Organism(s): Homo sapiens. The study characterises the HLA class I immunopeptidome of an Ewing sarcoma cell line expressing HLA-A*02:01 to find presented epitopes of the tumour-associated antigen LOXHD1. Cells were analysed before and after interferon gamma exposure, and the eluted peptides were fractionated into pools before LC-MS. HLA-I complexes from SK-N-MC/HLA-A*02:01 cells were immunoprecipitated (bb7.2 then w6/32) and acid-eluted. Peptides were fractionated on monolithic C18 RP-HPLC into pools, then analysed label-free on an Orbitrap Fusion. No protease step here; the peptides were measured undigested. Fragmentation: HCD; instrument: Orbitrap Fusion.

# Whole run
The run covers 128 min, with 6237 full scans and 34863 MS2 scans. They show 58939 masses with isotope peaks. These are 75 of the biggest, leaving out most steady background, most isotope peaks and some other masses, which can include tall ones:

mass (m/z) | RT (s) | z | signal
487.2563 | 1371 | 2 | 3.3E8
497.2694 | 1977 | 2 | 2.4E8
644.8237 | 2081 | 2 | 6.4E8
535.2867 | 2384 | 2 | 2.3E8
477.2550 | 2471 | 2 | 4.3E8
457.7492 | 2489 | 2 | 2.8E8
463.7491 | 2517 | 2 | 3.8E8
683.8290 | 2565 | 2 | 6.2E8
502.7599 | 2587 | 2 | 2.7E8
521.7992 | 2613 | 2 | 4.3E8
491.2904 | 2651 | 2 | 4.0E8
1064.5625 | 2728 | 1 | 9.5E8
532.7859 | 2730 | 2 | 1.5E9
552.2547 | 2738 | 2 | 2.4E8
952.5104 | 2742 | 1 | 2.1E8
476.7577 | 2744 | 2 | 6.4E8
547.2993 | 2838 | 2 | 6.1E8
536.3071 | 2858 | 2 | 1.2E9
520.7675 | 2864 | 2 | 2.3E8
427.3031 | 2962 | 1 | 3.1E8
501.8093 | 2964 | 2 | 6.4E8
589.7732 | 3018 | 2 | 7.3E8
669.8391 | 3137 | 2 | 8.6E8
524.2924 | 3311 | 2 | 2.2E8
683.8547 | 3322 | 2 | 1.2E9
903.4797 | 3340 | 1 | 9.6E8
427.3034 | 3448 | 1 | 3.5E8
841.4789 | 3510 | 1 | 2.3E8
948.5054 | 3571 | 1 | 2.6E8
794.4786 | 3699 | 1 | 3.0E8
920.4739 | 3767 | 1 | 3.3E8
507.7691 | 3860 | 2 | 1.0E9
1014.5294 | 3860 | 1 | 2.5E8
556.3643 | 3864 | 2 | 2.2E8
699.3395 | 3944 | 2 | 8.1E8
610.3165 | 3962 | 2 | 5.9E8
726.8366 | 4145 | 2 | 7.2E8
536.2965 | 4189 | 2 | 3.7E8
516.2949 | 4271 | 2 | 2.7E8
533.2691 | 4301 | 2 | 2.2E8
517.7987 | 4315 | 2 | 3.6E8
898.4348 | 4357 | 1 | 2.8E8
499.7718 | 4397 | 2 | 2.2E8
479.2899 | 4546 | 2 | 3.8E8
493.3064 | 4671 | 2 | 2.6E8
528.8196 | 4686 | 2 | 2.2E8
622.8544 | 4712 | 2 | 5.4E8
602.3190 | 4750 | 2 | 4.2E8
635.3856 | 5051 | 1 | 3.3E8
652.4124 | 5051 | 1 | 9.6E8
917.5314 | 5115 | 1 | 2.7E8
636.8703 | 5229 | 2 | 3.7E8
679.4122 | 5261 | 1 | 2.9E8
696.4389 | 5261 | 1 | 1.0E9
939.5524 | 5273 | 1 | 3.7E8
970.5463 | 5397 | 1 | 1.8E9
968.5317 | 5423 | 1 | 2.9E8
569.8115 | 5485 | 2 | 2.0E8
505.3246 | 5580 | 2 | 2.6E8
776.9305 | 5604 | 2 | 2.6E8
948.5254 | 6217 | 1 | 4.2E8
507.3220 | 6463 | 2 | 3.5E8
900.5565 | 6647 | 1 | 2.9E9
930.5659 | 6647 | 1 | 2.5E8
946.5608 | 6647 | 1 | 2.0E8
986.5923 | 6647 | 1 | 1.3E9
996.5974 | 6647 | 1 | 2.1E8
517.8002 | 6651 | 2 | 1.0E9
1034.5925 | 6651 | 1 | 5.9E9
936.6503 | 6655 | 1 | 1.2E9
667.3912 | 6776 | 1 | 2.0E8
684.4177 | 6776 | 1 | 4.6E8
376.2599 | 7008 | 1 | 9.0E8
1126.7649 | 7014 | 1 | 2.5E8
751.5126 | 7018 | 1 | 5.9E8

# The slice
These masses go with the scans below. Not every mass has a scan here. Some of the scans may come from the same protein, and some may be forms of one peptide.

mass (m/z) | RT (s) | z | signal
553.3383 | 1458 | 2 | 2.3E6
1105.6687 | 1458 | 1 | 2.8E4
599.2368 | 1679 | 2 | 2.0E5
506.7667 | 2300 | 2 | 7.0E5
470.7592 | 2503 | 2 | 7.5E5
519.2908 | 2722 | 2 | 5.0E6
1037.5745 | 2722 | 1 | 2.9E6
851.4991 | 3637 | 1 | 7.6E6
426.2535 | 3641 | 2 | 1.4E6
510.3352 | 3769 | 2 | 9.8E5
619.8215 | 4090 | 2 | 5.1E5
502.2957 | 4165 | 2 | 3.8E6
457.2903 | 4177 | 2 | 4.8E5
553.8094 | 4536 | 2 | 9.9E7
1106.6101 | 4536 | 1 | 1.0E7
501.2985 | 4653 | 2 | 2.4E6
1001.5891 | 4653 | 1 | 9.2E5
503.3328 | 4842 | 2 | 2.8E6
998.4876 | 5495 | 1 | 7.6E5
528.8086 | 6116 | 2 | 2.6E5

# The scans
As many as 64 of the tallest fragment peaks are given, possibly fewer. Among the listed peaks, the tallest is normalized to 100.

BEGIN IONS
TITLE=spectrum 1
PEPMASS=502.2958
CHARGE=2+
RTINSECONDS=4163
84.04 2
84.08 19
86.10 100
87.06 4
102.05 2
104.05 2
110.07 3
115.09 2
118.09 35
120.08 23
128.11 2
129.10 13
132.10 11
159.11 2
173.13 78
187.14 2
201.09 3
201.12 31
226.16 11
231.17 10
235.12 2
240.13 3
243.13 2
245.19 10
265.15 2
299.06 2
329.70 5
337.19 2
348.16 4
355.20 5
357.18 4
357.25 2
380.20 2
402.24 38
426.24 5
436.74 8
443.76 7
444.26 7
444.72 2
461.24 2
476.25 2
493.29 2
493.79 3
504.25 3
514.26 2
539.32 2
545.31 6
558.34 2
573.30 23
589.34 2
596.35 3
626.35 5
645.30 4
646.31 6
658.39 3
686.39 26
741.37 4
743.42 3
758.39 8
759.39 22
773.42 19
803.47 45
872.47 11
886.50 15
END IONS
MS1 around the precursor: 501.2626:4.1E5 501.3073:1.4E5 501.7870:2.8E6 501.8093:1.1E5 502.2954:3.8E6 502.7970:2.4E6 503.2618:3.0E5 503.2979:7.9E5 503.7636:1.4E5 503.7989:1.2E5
Peak identities:
118.09 → y1
231.17 → y2
803.47 → y7
402.24 → y7++
201.12 → b2
626.35 → b6
773.42 → b7
886.50 → b8
443.76 → b8++
173.13 → a2
493.29 → precursor-H2O++
201.09 → internal-EA
226.16 → internal-PK
337.19 → internal-PKE-H2O
348.16 → internal-EAF
355.20 → internal-PKE
426.24 → internal-PKEA
461.24 → internal-EAFL
476.25 → internal-KEAF
573.30 → internal-PKEAF
686.39 → internal-PKEAFL
84.04 → immonium E-H2O
84.08 → immonium K-NH3
86.10 → immonium L/I
102.05 → immonium E
120.08 → immonium F
444.26 → b8++ isotope
Peptide matches:
1) SLPKEAFLV (65%)
From: Activating transcription factor 7-interacting protein 1 (ATF7IP, Q6VMQ6), if the peptide is right

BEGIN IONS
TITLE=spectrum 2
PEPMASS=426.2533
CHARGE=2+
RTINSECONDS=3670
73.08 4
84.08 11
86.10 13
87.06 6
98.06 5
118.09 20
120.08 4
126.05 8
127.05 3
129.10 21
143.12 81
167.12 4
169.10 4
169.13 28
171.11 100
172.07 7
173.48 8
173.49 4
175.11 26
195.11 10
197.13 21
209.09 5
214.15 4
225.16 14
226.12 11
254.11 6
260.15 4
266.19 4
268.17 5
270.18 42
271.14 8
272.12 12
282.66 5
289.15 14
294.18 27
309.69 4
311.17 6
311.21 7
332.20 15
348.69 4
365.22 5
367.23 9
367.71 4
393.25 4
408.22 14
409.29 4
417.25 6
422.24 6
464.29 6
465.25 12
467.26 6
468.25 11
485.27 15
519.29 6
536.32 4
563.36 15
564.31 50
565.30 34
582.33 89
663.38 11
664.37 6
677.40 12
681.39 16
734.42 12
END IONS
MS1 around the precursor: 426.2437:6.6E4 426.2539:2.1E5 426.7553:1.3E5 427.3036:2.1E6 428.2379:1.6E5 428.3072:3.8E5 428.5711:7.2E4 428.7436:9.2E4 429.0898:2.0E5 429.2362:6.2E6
Peak identities:
118.09 → y1
175.11 → y2
289.15 → y3
485.27 → y5
582.33 → y6
681.39 → y7
171.11 → b2
270.18 → b3
367.23 → b4
464.29 → b5
563.36 → b6
677.40 → b7
734.42 → b8
271.14 → y3-H2O
272.12 → y3-NH3
468.25 → y5-NH3
565.30 → y6-NH3
664.37 → y7-NH3
143.12 → a2
417.25 → precursor-H2O++
167.12 → internal-PP-CO
169.13 → internal-VP-CO
172.07 → internal-NG
195.11 → internal-PP
197.13 → internal-VP
294.18 → internal-VPP
311.17 → internal-PVN
393.25 → internal-VVPP
408.22 → internal-PPVN
465.25 → internal-PPVNG
87.06 → immonium N
Peptide matches:
1) AVVPPVNGV (99%)
From: Protein PRRC2B (PRRC2B, Q5JSZ5)

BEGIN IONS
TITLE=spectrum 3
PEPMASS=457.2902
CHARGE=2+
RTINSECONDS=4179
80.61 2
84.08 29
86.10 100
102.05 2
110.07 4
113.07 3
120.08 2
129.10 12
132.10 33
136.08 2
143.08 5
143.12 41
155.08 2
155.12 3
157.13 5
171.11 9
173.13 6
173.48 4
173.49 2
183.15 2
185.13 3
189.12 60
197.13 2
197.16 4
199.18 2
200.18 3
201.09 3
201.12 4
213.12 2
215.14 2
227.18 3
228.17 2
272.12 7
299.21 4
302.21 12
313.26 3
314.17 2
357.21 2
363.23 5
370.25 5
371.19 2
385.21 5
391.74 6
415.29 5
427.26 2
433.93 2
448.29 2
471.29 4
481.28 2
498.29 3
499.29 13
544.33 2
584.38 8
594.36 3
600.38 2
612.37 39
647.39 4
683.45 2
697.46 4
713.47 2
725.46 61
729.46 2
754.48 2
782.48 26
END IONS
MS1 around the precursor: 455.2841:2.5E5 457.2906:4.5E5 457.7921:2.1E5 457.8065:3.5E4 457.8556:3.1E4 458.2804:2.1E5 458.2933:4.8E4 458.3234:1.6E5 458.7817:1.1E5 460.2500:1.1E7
Peak identities:
132.10 → y1
189.12 → y2
302.21 → y3
415.29 → y4
544.33 → y5
228.17 → b2
299.21 → b3
370.25 → b4
499.29 → b5
612.37 → b6
725.46 → b7
363.23 → b7++
782.48 → b8
391.74 → b8++
171.11 → y2-H2O
481.28 → b5-H2O
594.36 → b6-H2O
200.18 → a2
471.29 → a5
584.38 → a6
697.46 → a7
754.48 → a8
448.29 → precursor-H2O++
143.08 → internal-AA
199.18 → internal-IL-CO
201.09 → internal-AE
227.18 → internal-IL
272.12 → internal-AAE
314.17 → internal-AEI
371.19 → internal-VAAE
385.21 → internal-AAEI
427.26 → internal-AEIL
84.08 → immonium K-NH3
86.10 → immonium L/I
102.05 → immonium E
Peptide matches:
1) KVAAEILGI (99%)
From: Ras-related protein Rab-28 (RAB28, P51157)

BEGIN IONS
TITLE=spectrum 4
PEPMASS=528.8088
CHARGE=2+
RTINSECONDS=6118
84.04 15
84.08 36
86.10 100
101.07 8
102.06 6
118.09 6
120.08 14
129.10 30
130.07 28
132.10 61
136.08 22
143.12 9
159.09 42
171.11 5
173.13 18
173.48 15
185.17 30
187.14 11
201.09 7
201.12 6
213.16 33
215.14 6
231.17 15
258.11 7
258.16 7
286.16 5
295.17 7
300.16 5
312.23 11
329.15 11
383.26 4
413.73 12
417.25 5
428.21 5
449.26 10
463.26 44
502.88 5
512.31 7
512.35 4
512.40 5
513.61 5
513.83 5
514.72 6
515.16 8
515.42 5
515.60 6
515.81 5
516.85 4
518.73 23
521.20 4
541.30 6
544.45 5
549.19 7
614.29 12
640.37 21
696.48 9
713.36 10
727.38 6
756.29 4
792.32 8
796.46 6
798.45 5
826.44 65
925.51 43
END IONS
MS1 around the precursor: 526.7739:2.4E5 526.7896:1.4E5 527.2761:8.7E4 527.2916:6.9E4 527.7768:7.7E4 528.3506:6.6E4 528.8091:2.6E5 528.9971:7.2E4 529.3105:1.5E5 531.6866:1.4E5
Peak identities:
132.10 → y1
231.17 → y2
417.25 → y3
213.16 → b2
312.23 → b3
383.26 → b4
512.31 → b5
640.37 → b6
826.44 → b7
925.51 → b8
727.38 → y6-H2O
185.17 → a2
798.45 → a7
143.12 → internal-VA-CO
171.11 → internal-VA
201.09 → internal-AE
258.11 → internal-EQ
258.16 → internal-WV-CO
286.16 → internal-WV
300.16 → internal-VAE
329.15 → internal-AEQ
428.21 → internal-VAEQ
84.04 → immonium E-H2O
86.10 → immonium L/I
101.07 → immonium Q
102.06 → immonium E
159.09 → immonium W
Peptide matches:
1) VLVAEQWVL (99%)
From: Complement factor D (CFD, P00746)

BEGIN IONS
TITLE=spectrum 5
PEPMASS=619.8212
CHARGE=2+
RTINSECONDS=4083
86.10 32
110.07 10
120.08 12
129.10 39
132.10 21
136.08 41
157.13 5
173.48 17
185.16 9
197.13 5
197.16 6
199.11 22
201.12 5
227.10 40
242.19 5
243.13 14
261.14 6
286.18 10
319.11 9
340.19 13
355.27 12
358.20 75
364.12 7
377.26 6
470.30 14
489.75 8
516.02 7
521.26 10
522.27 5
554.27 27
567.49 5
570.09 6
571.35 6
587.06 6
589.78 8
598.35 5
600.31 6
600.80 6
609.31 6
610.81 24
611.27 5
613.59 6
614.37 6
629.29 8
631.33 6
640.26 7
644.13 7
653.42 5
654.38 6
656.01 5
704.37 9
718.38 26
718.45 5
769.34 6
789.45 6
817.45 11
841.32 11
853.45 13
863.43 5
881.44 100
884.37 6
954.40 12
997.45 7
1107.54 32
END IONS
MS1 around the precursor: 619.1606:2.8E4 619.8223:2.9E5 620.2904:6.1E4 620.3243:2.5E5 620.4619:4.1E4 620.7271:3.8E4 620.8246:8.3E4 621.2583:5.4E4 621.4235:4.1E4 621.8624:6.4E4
Peak identities:
132.10 → y1
261.14 → y2
358.20 → y3
521.26 → y4
769.34 → y6
884.37 → y7
997.45 → y8
242.19 → b2
355.27 → b3
470.30 → b4
571.35 → b5
286.18 → b5++
718.38 → b6
881.44 → b7
489.75 → b8++
1107.54 → b9
554.27 → b9++
243.13 → y2-H2O
340.19 → y3-H2O
654.38 → b6-CH4SO
817.45 → b7-CH4SO
863.43 → b7-H2O
853.45 → a7
610.81 → precursor-H2O++
199.11 → internal-PE-CO
227.10 → internal-PE
364.12 → internal-DTM(ox)
86.10 → immonium L/I
136.08 → immonium Y
Peptide matches:
1) KILDTM(ox)YPEL (99%)
From: Little elongation complex subunit 1 (ICE1, Q9Y2F5)

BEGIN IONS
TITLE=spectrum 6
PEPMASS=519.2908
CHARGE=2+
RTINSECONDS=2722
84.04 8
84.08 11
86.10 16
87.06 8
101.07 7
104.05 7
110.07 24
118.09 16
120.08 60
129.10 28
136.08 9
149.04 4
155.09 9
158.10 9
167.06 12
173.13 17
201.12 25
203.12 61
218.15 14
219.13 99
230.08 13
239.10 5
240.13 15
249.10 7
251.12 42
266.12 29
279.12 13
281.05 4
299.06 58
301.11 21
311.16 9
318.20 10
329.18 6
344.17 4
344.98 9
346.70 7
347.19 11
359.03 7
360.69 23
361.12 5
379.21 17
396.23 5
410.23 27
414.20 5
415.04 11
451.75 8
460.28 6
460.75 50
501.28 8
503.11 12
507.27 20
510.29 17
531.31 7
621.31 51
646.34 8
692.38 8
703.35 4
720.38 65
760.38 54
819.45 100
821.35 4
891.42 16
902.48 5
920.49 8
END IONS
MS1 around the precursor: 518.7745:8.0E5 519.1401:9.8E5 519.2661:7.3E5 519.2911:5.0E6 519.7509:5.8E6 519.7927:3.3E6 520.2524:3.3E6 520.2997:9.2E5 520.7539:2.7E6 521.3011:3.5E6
Peak identities:
118.09 → y1
219.13 → y2
318.20 → y3
531.31 → y5
266.12 → b2
379.21 → b3
507.27 → b4
621.31 → b5
311.16 → b5++
720.38 → b6
360.69 → b6++
819.45 → b7
410.23 → b7++
920.49 → b8
460.75 → b8++
201.12 → y2-H2O
249.10 → b2-NH3
703.35 → b6-NH3
902.48 → b8-H2O
451.75 → b8-H2O++
692.38 → a6
510.29 → precursor-H2O++
84.04 → immonium Q-NH3
86.10 → immonium L/I
87.06 → immonium N
101.07 → immonium Q
110.07 → immonium H
Peptide matches:
1) HQIQNVVTV (99%)
From: Nucleosome-remodeling factor subunit BPTF (BPTF, Q12830)
Likely interfering peptide: FMNDAIEKA [z=2] - y2 218.15, b2 279.12, y3 347.19, y4 460.28, y6 646.34, y7 760.38, b7 821.35, y8 891.42

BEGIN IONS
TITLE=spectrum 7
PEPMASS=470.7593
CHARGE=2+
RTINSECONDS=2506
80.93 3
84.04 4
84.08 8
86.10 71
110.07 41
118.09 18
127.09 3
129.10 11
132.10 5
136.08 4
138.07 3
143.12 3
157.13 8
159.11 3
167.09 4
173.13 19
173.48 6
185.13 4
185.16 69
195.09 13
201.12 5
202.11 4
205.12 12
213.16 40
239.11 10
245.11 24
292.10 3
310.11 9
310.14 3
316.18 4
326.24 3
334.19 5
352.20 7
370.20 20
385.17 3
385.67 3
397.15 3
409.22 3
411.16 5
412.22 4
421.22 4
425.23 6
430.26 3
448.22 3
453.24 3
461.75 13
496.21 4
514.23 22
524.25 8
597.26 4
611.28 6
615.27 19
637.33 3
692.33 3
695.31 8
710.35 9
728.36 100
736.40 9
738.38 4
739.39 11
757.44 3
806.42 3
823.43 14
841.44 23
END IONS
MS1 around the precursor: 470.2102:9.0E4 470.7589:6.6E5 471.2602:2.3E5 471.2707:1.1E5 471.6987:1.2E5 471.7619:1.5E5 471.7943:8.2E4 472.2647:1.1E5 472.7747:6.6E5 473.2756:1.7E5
Peak identities:
118.09 → y1
205.12 → y2
514.23 → y5
615.27 → y6
728.36 → y7
841.44 → y8
421.22 → y8++
213.16 → b2
326.24 → b3
736.40 → b7
823.43 → b8
412.22 → b8++
496.21 → y5-H2O
597.26 → y6-H2O
710.35 → y7-H2O
185.16 → a2
461.75 → precursor-H2O++
167.09 → internal-HG-CO
195.09 → internal-HG
239.11 → internal-TH
310.11 → internal-HGD
334.19 → internal-LTH-H2O
352.20 → internal-LTH
397.15 → internal-HGDS
409.22 → internal-LTHG
411.16 → internal-THGD
86.10 → immonium L/I
110.07 → immonium H
Peptide matches:
1) VLLTHGDSV (99%)
From: GMP synthase [glutamine-hydrolyzing] (GMPS, P49915)

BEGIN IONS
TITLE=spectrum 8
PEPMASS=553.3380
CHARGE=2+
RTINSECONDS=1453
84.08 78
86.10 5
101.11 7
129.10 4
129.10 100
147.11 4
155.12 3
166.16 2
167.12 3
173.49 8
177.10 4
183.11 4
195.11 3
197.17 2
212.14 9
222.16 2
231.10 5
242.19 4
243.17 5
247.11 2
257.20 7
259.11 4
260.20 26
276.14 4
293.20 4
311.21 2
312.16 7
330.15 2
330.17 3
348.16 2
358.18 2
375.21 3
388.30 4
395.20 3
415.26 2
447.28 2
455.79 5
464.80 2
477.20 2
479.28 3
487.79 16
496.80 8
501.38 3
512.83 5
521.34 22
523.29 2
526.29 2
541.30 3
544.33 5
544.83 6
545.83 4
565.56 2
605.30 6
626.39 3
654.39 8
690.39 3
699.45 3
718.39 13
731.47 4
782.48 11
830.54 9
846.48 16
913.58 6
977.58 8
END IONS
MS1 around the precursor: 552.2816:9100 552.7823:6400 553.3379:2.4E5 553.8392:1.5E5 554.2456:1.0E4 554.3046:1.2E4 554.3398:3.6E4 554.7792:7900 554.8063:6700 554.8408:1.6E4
Peak identities:
260.20 → y2
388.30 → y3
501.38 → y4
731.47 → y6
830.54 → y7
977.58 → y8
276.14 → b2
375.21 → b3
605.30 → b5
718.39 → b6
846.48 → b7
487.79 → b8++
242.19 → y2-H2O
243.17 → y2-NH3
913.58 → y8-CH4SO
212.14 → b2-CH4SO
259.11 → b2-NH3
311.21 → b3-CH4SO
358.18 → b3-NH3
541.30 → b5-CH4SO
654.39 → b6-CH4SO
782.48 → b7-CH4SO
479.28 → b8-NH3++
101.11 → a1
690.39 → a6
521.34 → precursor-CH4SO++
544.33 → precursor-H2O++
312.16 → internal-VTE-H2O
330.15 → internal-M(ox)VT-H2O
330.17 → internal-VTE
348.16 → internal-M(ox)VT
477.20 → internal-M(ox)VTE
84.08 → immonium K-NH3
86.10 → immonium L/I
544.83 → precursor-H2O++ isotope
Peptide matches:
1) KM(ox)VTEIKKI (99%)
From: GMP synthase [glutamine-hydrolyzing] (GMPS, P49915)

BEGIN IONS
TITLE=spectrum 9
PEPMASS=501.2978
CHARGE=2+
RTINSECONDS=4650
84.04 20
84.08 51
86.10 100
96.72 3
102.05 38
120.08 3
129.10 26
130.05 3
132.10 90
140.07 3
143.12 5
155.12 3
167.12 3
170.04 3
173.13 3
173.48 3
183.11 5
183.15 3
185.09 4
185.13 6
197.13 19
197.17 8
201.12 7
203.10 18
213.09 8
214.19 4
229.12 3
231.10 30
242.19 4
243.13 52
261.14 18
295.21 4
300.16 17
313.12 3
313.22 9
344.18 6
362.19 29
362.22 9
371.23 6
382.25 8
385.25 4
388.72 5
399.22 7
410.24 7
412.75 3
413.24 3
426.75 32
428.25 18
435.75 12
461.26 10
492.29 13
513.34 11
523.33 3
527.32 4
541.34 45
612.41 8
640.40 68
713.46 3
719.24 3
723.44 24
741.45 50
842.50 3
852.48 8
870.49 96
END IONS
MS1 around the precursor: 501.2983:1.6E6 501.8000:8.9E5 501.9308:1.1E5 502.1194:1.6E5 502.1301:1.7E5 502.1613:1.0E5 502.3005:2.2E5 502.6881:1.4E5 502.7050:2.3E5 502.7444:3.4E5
Peak identities:
132.10 → y1
261.14 → y2
362.19 → y3
461.26 → y4
242.19 → b2
313.22 → b3
428.25 → b4
541.34 → b5
640.40 → b6
741.45 → b7
371.23 → b7++
870.49 → b8
435.75 → b8++
243.13 → y2-H2O
344.18 → y3-H2O
295.21 → b3-H2O
410.24 → b4-H2O
523.33 → b5-H2O
723.44 → b7-H2O
362.22 → b7-H2O++
852.48 → b8-H2O
426.75 → b8-H2O++
214.19 → a2
513.34 → a5
612.41 → a6
713.46 → a7
842.50 → a8
492.29 → precursor-H2O++
173.13 → internal-VT-CO
183.11 → internal-VT-H2O
185.13 → internal-LA
201.12 → internal-VT
203.10 → internal-TE-CO
213.09 → internal-TE-H2O
229.12 → internal-DI
231.10 → internal-TE
300.16 → internal-LAD
399.22 → internal-ADIV
413.24 → internal-LADI
84.04 → immonium E-H2O
84.08 → immonium K-NH3
86.10 → immonium L/I
102.05 → immonium E
Peptide matches:
1) KLADIVTEL (99%)
From: TOG array regulator of axonemal microtubules protein 1 (TOGARAM1, Q9Y4F4)

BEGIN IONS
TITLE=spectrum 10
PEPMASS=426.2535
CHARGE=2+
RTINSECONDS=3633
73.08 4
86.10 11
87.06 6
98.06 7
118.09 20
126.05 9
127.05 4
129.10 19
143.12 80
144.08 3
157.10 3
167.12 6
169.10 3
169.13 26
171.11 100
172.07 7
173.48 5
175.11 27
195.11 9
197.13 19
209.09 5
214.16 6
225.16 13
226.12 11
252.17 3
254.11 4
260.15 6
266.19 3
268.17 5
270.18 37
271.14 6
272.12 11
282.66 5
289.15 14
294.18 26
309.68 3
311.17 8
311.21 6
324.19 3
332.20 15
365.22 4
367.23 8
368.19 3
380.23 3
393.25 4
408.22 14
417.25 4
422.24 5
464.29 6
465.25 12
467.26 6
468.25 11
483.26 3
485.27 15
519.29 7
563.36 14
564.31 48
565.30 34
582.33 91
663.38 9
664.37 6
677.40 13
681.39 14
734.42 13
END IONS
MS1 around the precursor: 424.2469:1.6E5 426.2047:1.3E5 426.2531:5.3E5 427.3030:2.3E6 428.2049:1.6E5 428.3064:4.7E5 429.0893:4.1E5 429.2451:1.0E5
Same precursor as scan 2. Recurring here: that scan's b7, b8, y1, y2, y3, y5, y6 and y7.
Peak identities:
118.09 → y1
175.11 → y2
289.15 → y3
485.27 → y5
582.33 → y6
681.39 → y7
171.11 → b2
270.18 → b3
367.23 → b4
464.29 → b5
563.36 → b6
677.40 → b7
734.42 → b8
157.10 → y2-H2O
271.14 → y3-H2O
272.12 → y3-NH3
468.25 → y5-NH3
565.30 → y6-NH3
252.17 → b3-H2O
143.12 → a2
417.25 → precursor-H2O++
144.08 → internal-NG-CO
167.12 → internal-PP-CO
169.13 → internal-VP-CO
172.07 → internal-NG
195.11 → internal-PP
197.13 → internal-VP
294.18 → internal-VPP
311.17 → internal-PVN
368.19 → internal-PVNG
393.25 → internal-VVPP
408.22 → internal-PPVN
465.25 → internal-PPVNG
87.06 → immonium N
Peptide matches:
1) AVVPPVNGV (99%)
From: Protein PRRC2B (PRRC2B, Q5JSZ5)

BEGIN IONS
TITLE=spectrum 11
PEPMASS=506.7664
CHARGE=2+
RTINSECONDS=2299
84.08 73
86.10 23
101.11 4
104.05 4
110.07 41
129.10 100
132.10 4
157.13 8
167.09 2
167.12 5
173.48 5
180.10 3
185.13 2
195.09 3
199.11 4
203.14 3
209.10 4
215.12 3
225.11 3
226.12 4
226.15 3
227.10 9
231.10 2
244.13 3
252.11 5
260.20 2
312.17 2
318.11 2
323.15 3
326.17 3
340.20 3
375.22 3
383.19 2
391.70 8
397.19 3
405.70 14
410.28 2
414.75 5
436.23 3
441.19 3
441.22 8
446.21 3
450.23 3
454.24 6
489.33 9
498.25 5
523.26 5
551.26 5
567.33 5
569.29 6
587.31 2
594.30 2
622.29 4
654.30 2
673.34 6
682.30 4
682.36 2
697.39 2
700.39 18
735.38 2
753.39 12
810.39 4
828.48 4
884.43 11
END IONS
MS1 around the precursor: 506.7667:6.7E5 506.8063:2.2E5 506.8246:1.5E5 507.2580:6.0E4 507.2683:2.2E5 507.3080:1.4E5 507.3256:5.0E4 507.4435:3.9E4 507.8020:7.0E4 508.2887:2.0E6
Peak identities:
132.10 → y1
203.14 → y2
340.20 → y3
454.24 → y5
567.33 → y6
682.36 → y7
753.39 → y8
884.43 → y9
446.21 → b4
673.34 → b7
810.39 → b8
405.70 → b8++
441.22 → b9++
185.13 → y2-H2O
735.38 → y8-H2O
397.19 → b8-NH3++
101.11 → a1
498.25 → precursor-NH3++
252.11 → internal-GGH
318.11 → internal-MAD
323.15 → internal-GGHA
84.08 → immonium K-NH3
86.10 → immonium L/I
104.05 → immonium M
110.07 → immonium H
Peptide matches:
1) KMADIGGHAI (99%)
From: Polyphosphoinositide phosphatase (FIG4, Q92562)

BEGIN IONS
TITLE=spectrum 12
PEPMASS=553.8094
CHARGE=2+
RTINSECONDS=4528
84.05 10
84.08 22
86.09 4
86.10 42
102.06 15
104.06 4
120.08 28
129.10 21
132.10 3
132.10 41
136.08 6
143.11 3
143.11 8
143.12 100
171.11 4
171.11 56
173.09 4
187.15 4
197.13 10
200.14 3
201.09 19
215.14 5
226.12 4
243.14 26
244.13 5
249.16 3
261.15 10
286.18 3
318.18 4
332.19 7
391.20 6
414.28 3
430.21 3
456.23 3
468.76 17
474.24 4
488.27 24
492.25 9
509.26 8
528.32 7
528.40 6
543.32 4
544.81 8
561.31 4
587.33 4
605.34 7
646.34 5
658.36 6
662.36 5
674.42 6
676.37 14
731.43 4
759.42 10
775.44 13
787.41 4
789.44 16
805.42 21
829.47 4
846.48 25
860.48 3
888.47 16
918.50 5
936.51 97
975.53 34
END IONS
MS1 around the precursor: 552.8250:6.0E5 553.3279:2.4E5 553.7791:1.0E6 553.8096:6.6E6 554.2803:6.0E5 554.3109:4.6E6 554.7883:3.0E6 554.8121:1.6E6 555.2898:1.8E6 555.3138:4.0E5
Peak identities:
132.10 → y1
261.15 → y2
332.19 → y3
674.42 → y6
789.44 → y7
936.51 → y8
468.76 → y8++
171.11 → b2
318.18 → b3
561.31 → b5
662.36 → b6
775.44 → b7
846.48 → b8
975.53 → b9
488.27 → b9++
243.14 → y2-H2O
918.50 → y8-H2O
143.12 → a2
544.81 → precursor-H2O++
173.09 → internal-AE-CO
187.15 → internal-TL-CO
197.13 → internal-TL-H2O
201.09 → internal-AE
215.14 → internal-TL
244.13 → internal-DK
286.18 → internal-TLA
391.20 → internal-FDK
414.28 → internal-KTLA
492.25 → internal-FDKT
84.05 → immonium E-H2O
84.08 → immonium K-NH3
86.10 → immonium L/I
102.06 → immonium E
120.08 → immonium F
Peptide matches:
1) AVFDKTLAEL (99%)
From: Activating transcription factor 7-interacting protein 1 (ATF7IP, Q6VMQ6)

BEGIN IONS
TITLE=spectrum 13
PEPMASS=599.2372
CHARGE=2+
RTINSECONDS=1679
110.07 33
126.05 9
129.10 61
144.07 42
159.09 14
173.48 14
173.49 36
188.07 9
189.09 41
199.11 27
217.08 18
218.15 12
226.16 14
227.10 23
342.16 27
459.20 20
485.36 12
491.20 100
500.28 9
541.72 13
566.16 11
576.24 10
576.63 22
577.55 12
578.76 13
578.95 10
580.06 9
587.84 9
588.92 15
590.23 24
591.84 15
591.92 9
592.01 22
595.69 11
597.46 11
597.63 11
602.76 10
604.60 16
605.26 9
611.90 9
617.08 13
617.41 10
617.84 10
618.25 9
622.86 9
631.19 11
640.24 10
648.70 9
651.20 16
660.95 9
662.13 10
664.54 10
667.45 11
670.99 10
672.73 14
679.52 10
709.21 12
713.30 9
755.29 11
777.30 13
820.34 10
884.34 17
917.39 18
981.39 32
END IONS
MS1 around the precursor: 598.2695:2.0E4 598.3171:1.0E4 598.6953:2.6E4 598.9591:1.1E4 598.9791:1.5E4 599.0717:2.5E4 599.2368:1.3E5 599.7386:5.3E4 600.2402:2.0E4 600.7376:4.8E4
Peak identities:
342.16 → y2
755.29 → y5
884.34 → y6
981.39 → y7
491.20 → y7++
541.72 → y8++
217.08 → b2
820.34 → y6-CH4SO
917.39 → y7-CH4SO
459.20 → y7-CH4SO++
189.09 → a2
590.23 → precursor-H2O++
640.24 → internal-PEEM(ox)H
777.30 → internal-PEEM(ox)HH
110.07 → immonium H
159.09 → immonium W
Peptide matches:
1) DTPEEM(ox)HHW (90%)
From: Unconventional myosin-X (MYO10, Q9HD67)

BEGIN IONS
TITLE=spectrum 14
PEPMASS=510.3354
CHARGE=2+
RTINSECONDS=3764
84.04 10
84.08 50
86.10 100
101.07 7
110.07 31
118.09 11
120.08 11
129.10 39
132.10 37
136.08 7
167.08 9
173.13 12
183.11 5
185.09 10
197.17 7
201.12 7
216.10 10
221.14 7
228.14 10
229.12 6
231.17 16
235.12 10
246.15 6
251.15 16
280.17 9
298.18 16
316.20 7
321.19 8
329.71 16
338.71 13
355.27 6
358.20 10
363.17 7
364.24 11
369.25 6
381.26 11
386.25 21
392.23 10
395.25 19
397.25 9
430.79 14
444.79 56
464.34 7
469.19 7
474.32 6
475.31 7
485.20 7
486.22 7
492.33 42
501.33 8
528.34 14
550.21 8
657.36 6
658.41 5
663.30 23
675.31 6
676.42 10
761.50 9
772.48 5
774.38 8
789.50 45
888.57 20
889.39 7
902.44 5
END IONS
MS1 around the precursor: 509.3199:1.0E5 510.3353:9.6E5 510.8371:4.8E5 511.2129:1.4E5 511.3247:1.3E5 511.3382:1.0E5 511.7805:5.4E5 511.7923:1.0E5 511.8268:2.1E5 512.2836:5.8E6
Peak identities:
132.10 → y1
231.17 → y2
528.34 → y5
355.27 → b3
492.33 → b4
676.42 → b6
338.71 → b6++
789.50 → b7
395.25 → b7++
888.57 → b8
444.79 → b8++
474.32 → b4-H2O
475.31 → b4-NH3
658.41 → b6-H2O
329.71 → b6-H2O++
772.48 → b7-NH3
386.25 → b7-H2O++
464.34 → a4
761.50 → a7
501.33 → precursor-H2O++
167.08 → internal-PS-H2O
173.13 → internal-SL-CO
183.11 → internal-SL-H2O
185.09 → internal-PS
201.12 → internal-SL
235.12 → internal-HP
251.15 → internal-LH
280.17 → internal-PSL-H2O
298.18 → internal-PSL
364.24 → internal-LLH
397.25 → internal-PSLV
84.08 → immonium K-NH3
86.10 → immonium L/I
110.07 → immonium H
Peptide matches:
1) KLLHPSLVL (99%)
From: Alpha-2-macroglobulin (A2M, P01023)

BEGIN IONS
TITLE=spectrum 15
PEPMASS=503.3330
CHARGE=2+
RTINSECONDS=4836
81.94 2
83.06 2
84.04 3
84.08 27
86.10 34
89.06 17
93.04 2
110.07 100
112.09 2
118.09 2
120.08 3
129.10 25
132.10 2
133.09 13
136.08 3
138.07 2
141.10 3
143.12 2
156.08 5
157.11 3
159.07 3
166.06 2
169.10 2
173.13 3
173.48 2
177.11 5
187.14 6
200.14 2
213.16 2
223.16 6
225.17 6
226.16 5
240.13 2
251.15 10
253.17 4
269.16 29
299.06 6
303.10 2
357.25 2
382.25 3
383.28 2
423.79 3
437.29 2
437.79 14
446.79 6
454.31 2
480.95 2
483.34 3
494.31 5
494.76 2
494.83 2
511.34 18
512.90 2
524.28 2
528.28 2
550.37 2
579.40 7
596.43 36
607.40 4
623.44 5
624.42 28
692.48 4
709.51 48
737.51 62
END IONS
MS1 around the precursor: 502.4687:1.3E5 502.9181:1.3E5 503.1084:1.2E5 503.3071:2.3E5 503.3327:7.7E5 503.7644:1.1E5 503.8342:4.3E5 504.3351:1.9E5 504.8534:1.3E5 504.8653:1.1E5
Peak identities:
132.10 → y1
269.16 → y2
382.25 → y3
383.28 → b3
454.31 → b4
511.34 → b5
624.42 → b6
737.51 → b7
437.79 → b8++
251.15 → y2-H2O
253.17 → b2-NH3
437.29 → b4-NH3
494.31 → b5-NH3
607.40 → b6-NH3
483.34 → a5
596.43 → a6
709.51 → a7
86.10 → immonium L/I
110.07 → immonium H
112.09 → immonium R-NH3
Peptide matches:
1) RLLAGILHL (85%)
2) RILAGILHL (15%)
The I/L forms fit the peaks equally well.
From: Unconventional myosin-X (MYO10, Q9HD67) (or a close relative)

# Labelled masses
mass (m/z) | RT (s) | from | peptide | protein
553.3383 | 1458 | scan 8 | KM(ox)VTEIKKI | GMPS
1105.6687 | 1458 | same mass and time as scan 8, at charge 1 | KM(ox)VTEIKKI | GMPS
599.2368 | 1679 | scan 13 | DTPEEM(ox)HHW | MYO10
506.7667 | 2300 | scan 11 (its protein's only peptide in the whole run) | KMADIGGHAI | FIG4 (rests on one peptide)
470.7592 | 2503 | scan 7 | VLLTHGDSV | GMPS
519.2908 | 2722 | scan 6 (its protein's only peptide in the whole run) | HQIQNVVTV | BPTF (rests on one peptide)
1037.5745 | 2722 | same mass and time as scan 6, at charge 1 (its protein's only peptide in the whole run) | HQIQNVVTV | BPTF (rests on one peptide)
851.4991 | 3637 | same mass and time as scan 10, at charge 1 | AVVPPVNGV | PRRC2B
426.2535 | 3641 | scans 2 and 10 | AVVPPVNGV | PRRC2B
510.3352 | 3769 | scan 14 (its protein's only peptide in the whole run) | KLLHPSLVL | A2M (rests on one peptide)
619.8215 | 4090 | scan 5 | KILDTM(ox)YPEL | ICE1
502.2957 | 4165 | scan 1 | SLPKEAFLV (uncertain) | ATF7IP, if the peptide is right
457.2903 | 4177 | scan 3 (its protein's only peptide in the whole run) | KVAAEILGI | RAB28 (rests on one peptide)
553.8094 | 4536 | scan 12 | AVFDKTLAEL | ATF7IP
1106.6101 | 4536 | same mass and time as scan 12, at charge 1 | AVFDKTLAEL | ATF7IP
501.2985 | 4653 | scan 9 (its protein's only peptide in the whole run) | KLADIVTEL | TOGARAM1 (rests on one peptide)
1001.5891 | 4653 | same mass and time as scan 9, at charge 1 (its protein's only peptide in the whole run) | KLADIVTEL | TOGARAM1 (rests on one peptide)
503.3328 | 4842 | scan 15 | RLLAGILHL | MYO10 (or a close relative)
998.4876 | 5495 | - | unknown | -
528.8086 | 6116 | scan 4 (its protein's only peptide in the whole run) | VLVAEQWVL | CFD (rests on one peptide)

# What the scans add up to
- Scans 7 and 8: 2 peptides of GMP synthase [glutamine-hydrolyzing] (GMPS, P49915). These scans cover residues 149-157 and 664-672 of its 693 residues.
- Scans 13 and 15: 2 peptides of Unconventional myosin-X (MYO10, Q9HD67). These scans cover residues 328-336 and 1367-1375 of its 2058 residues. 1 of the peptides could also come from a close relative.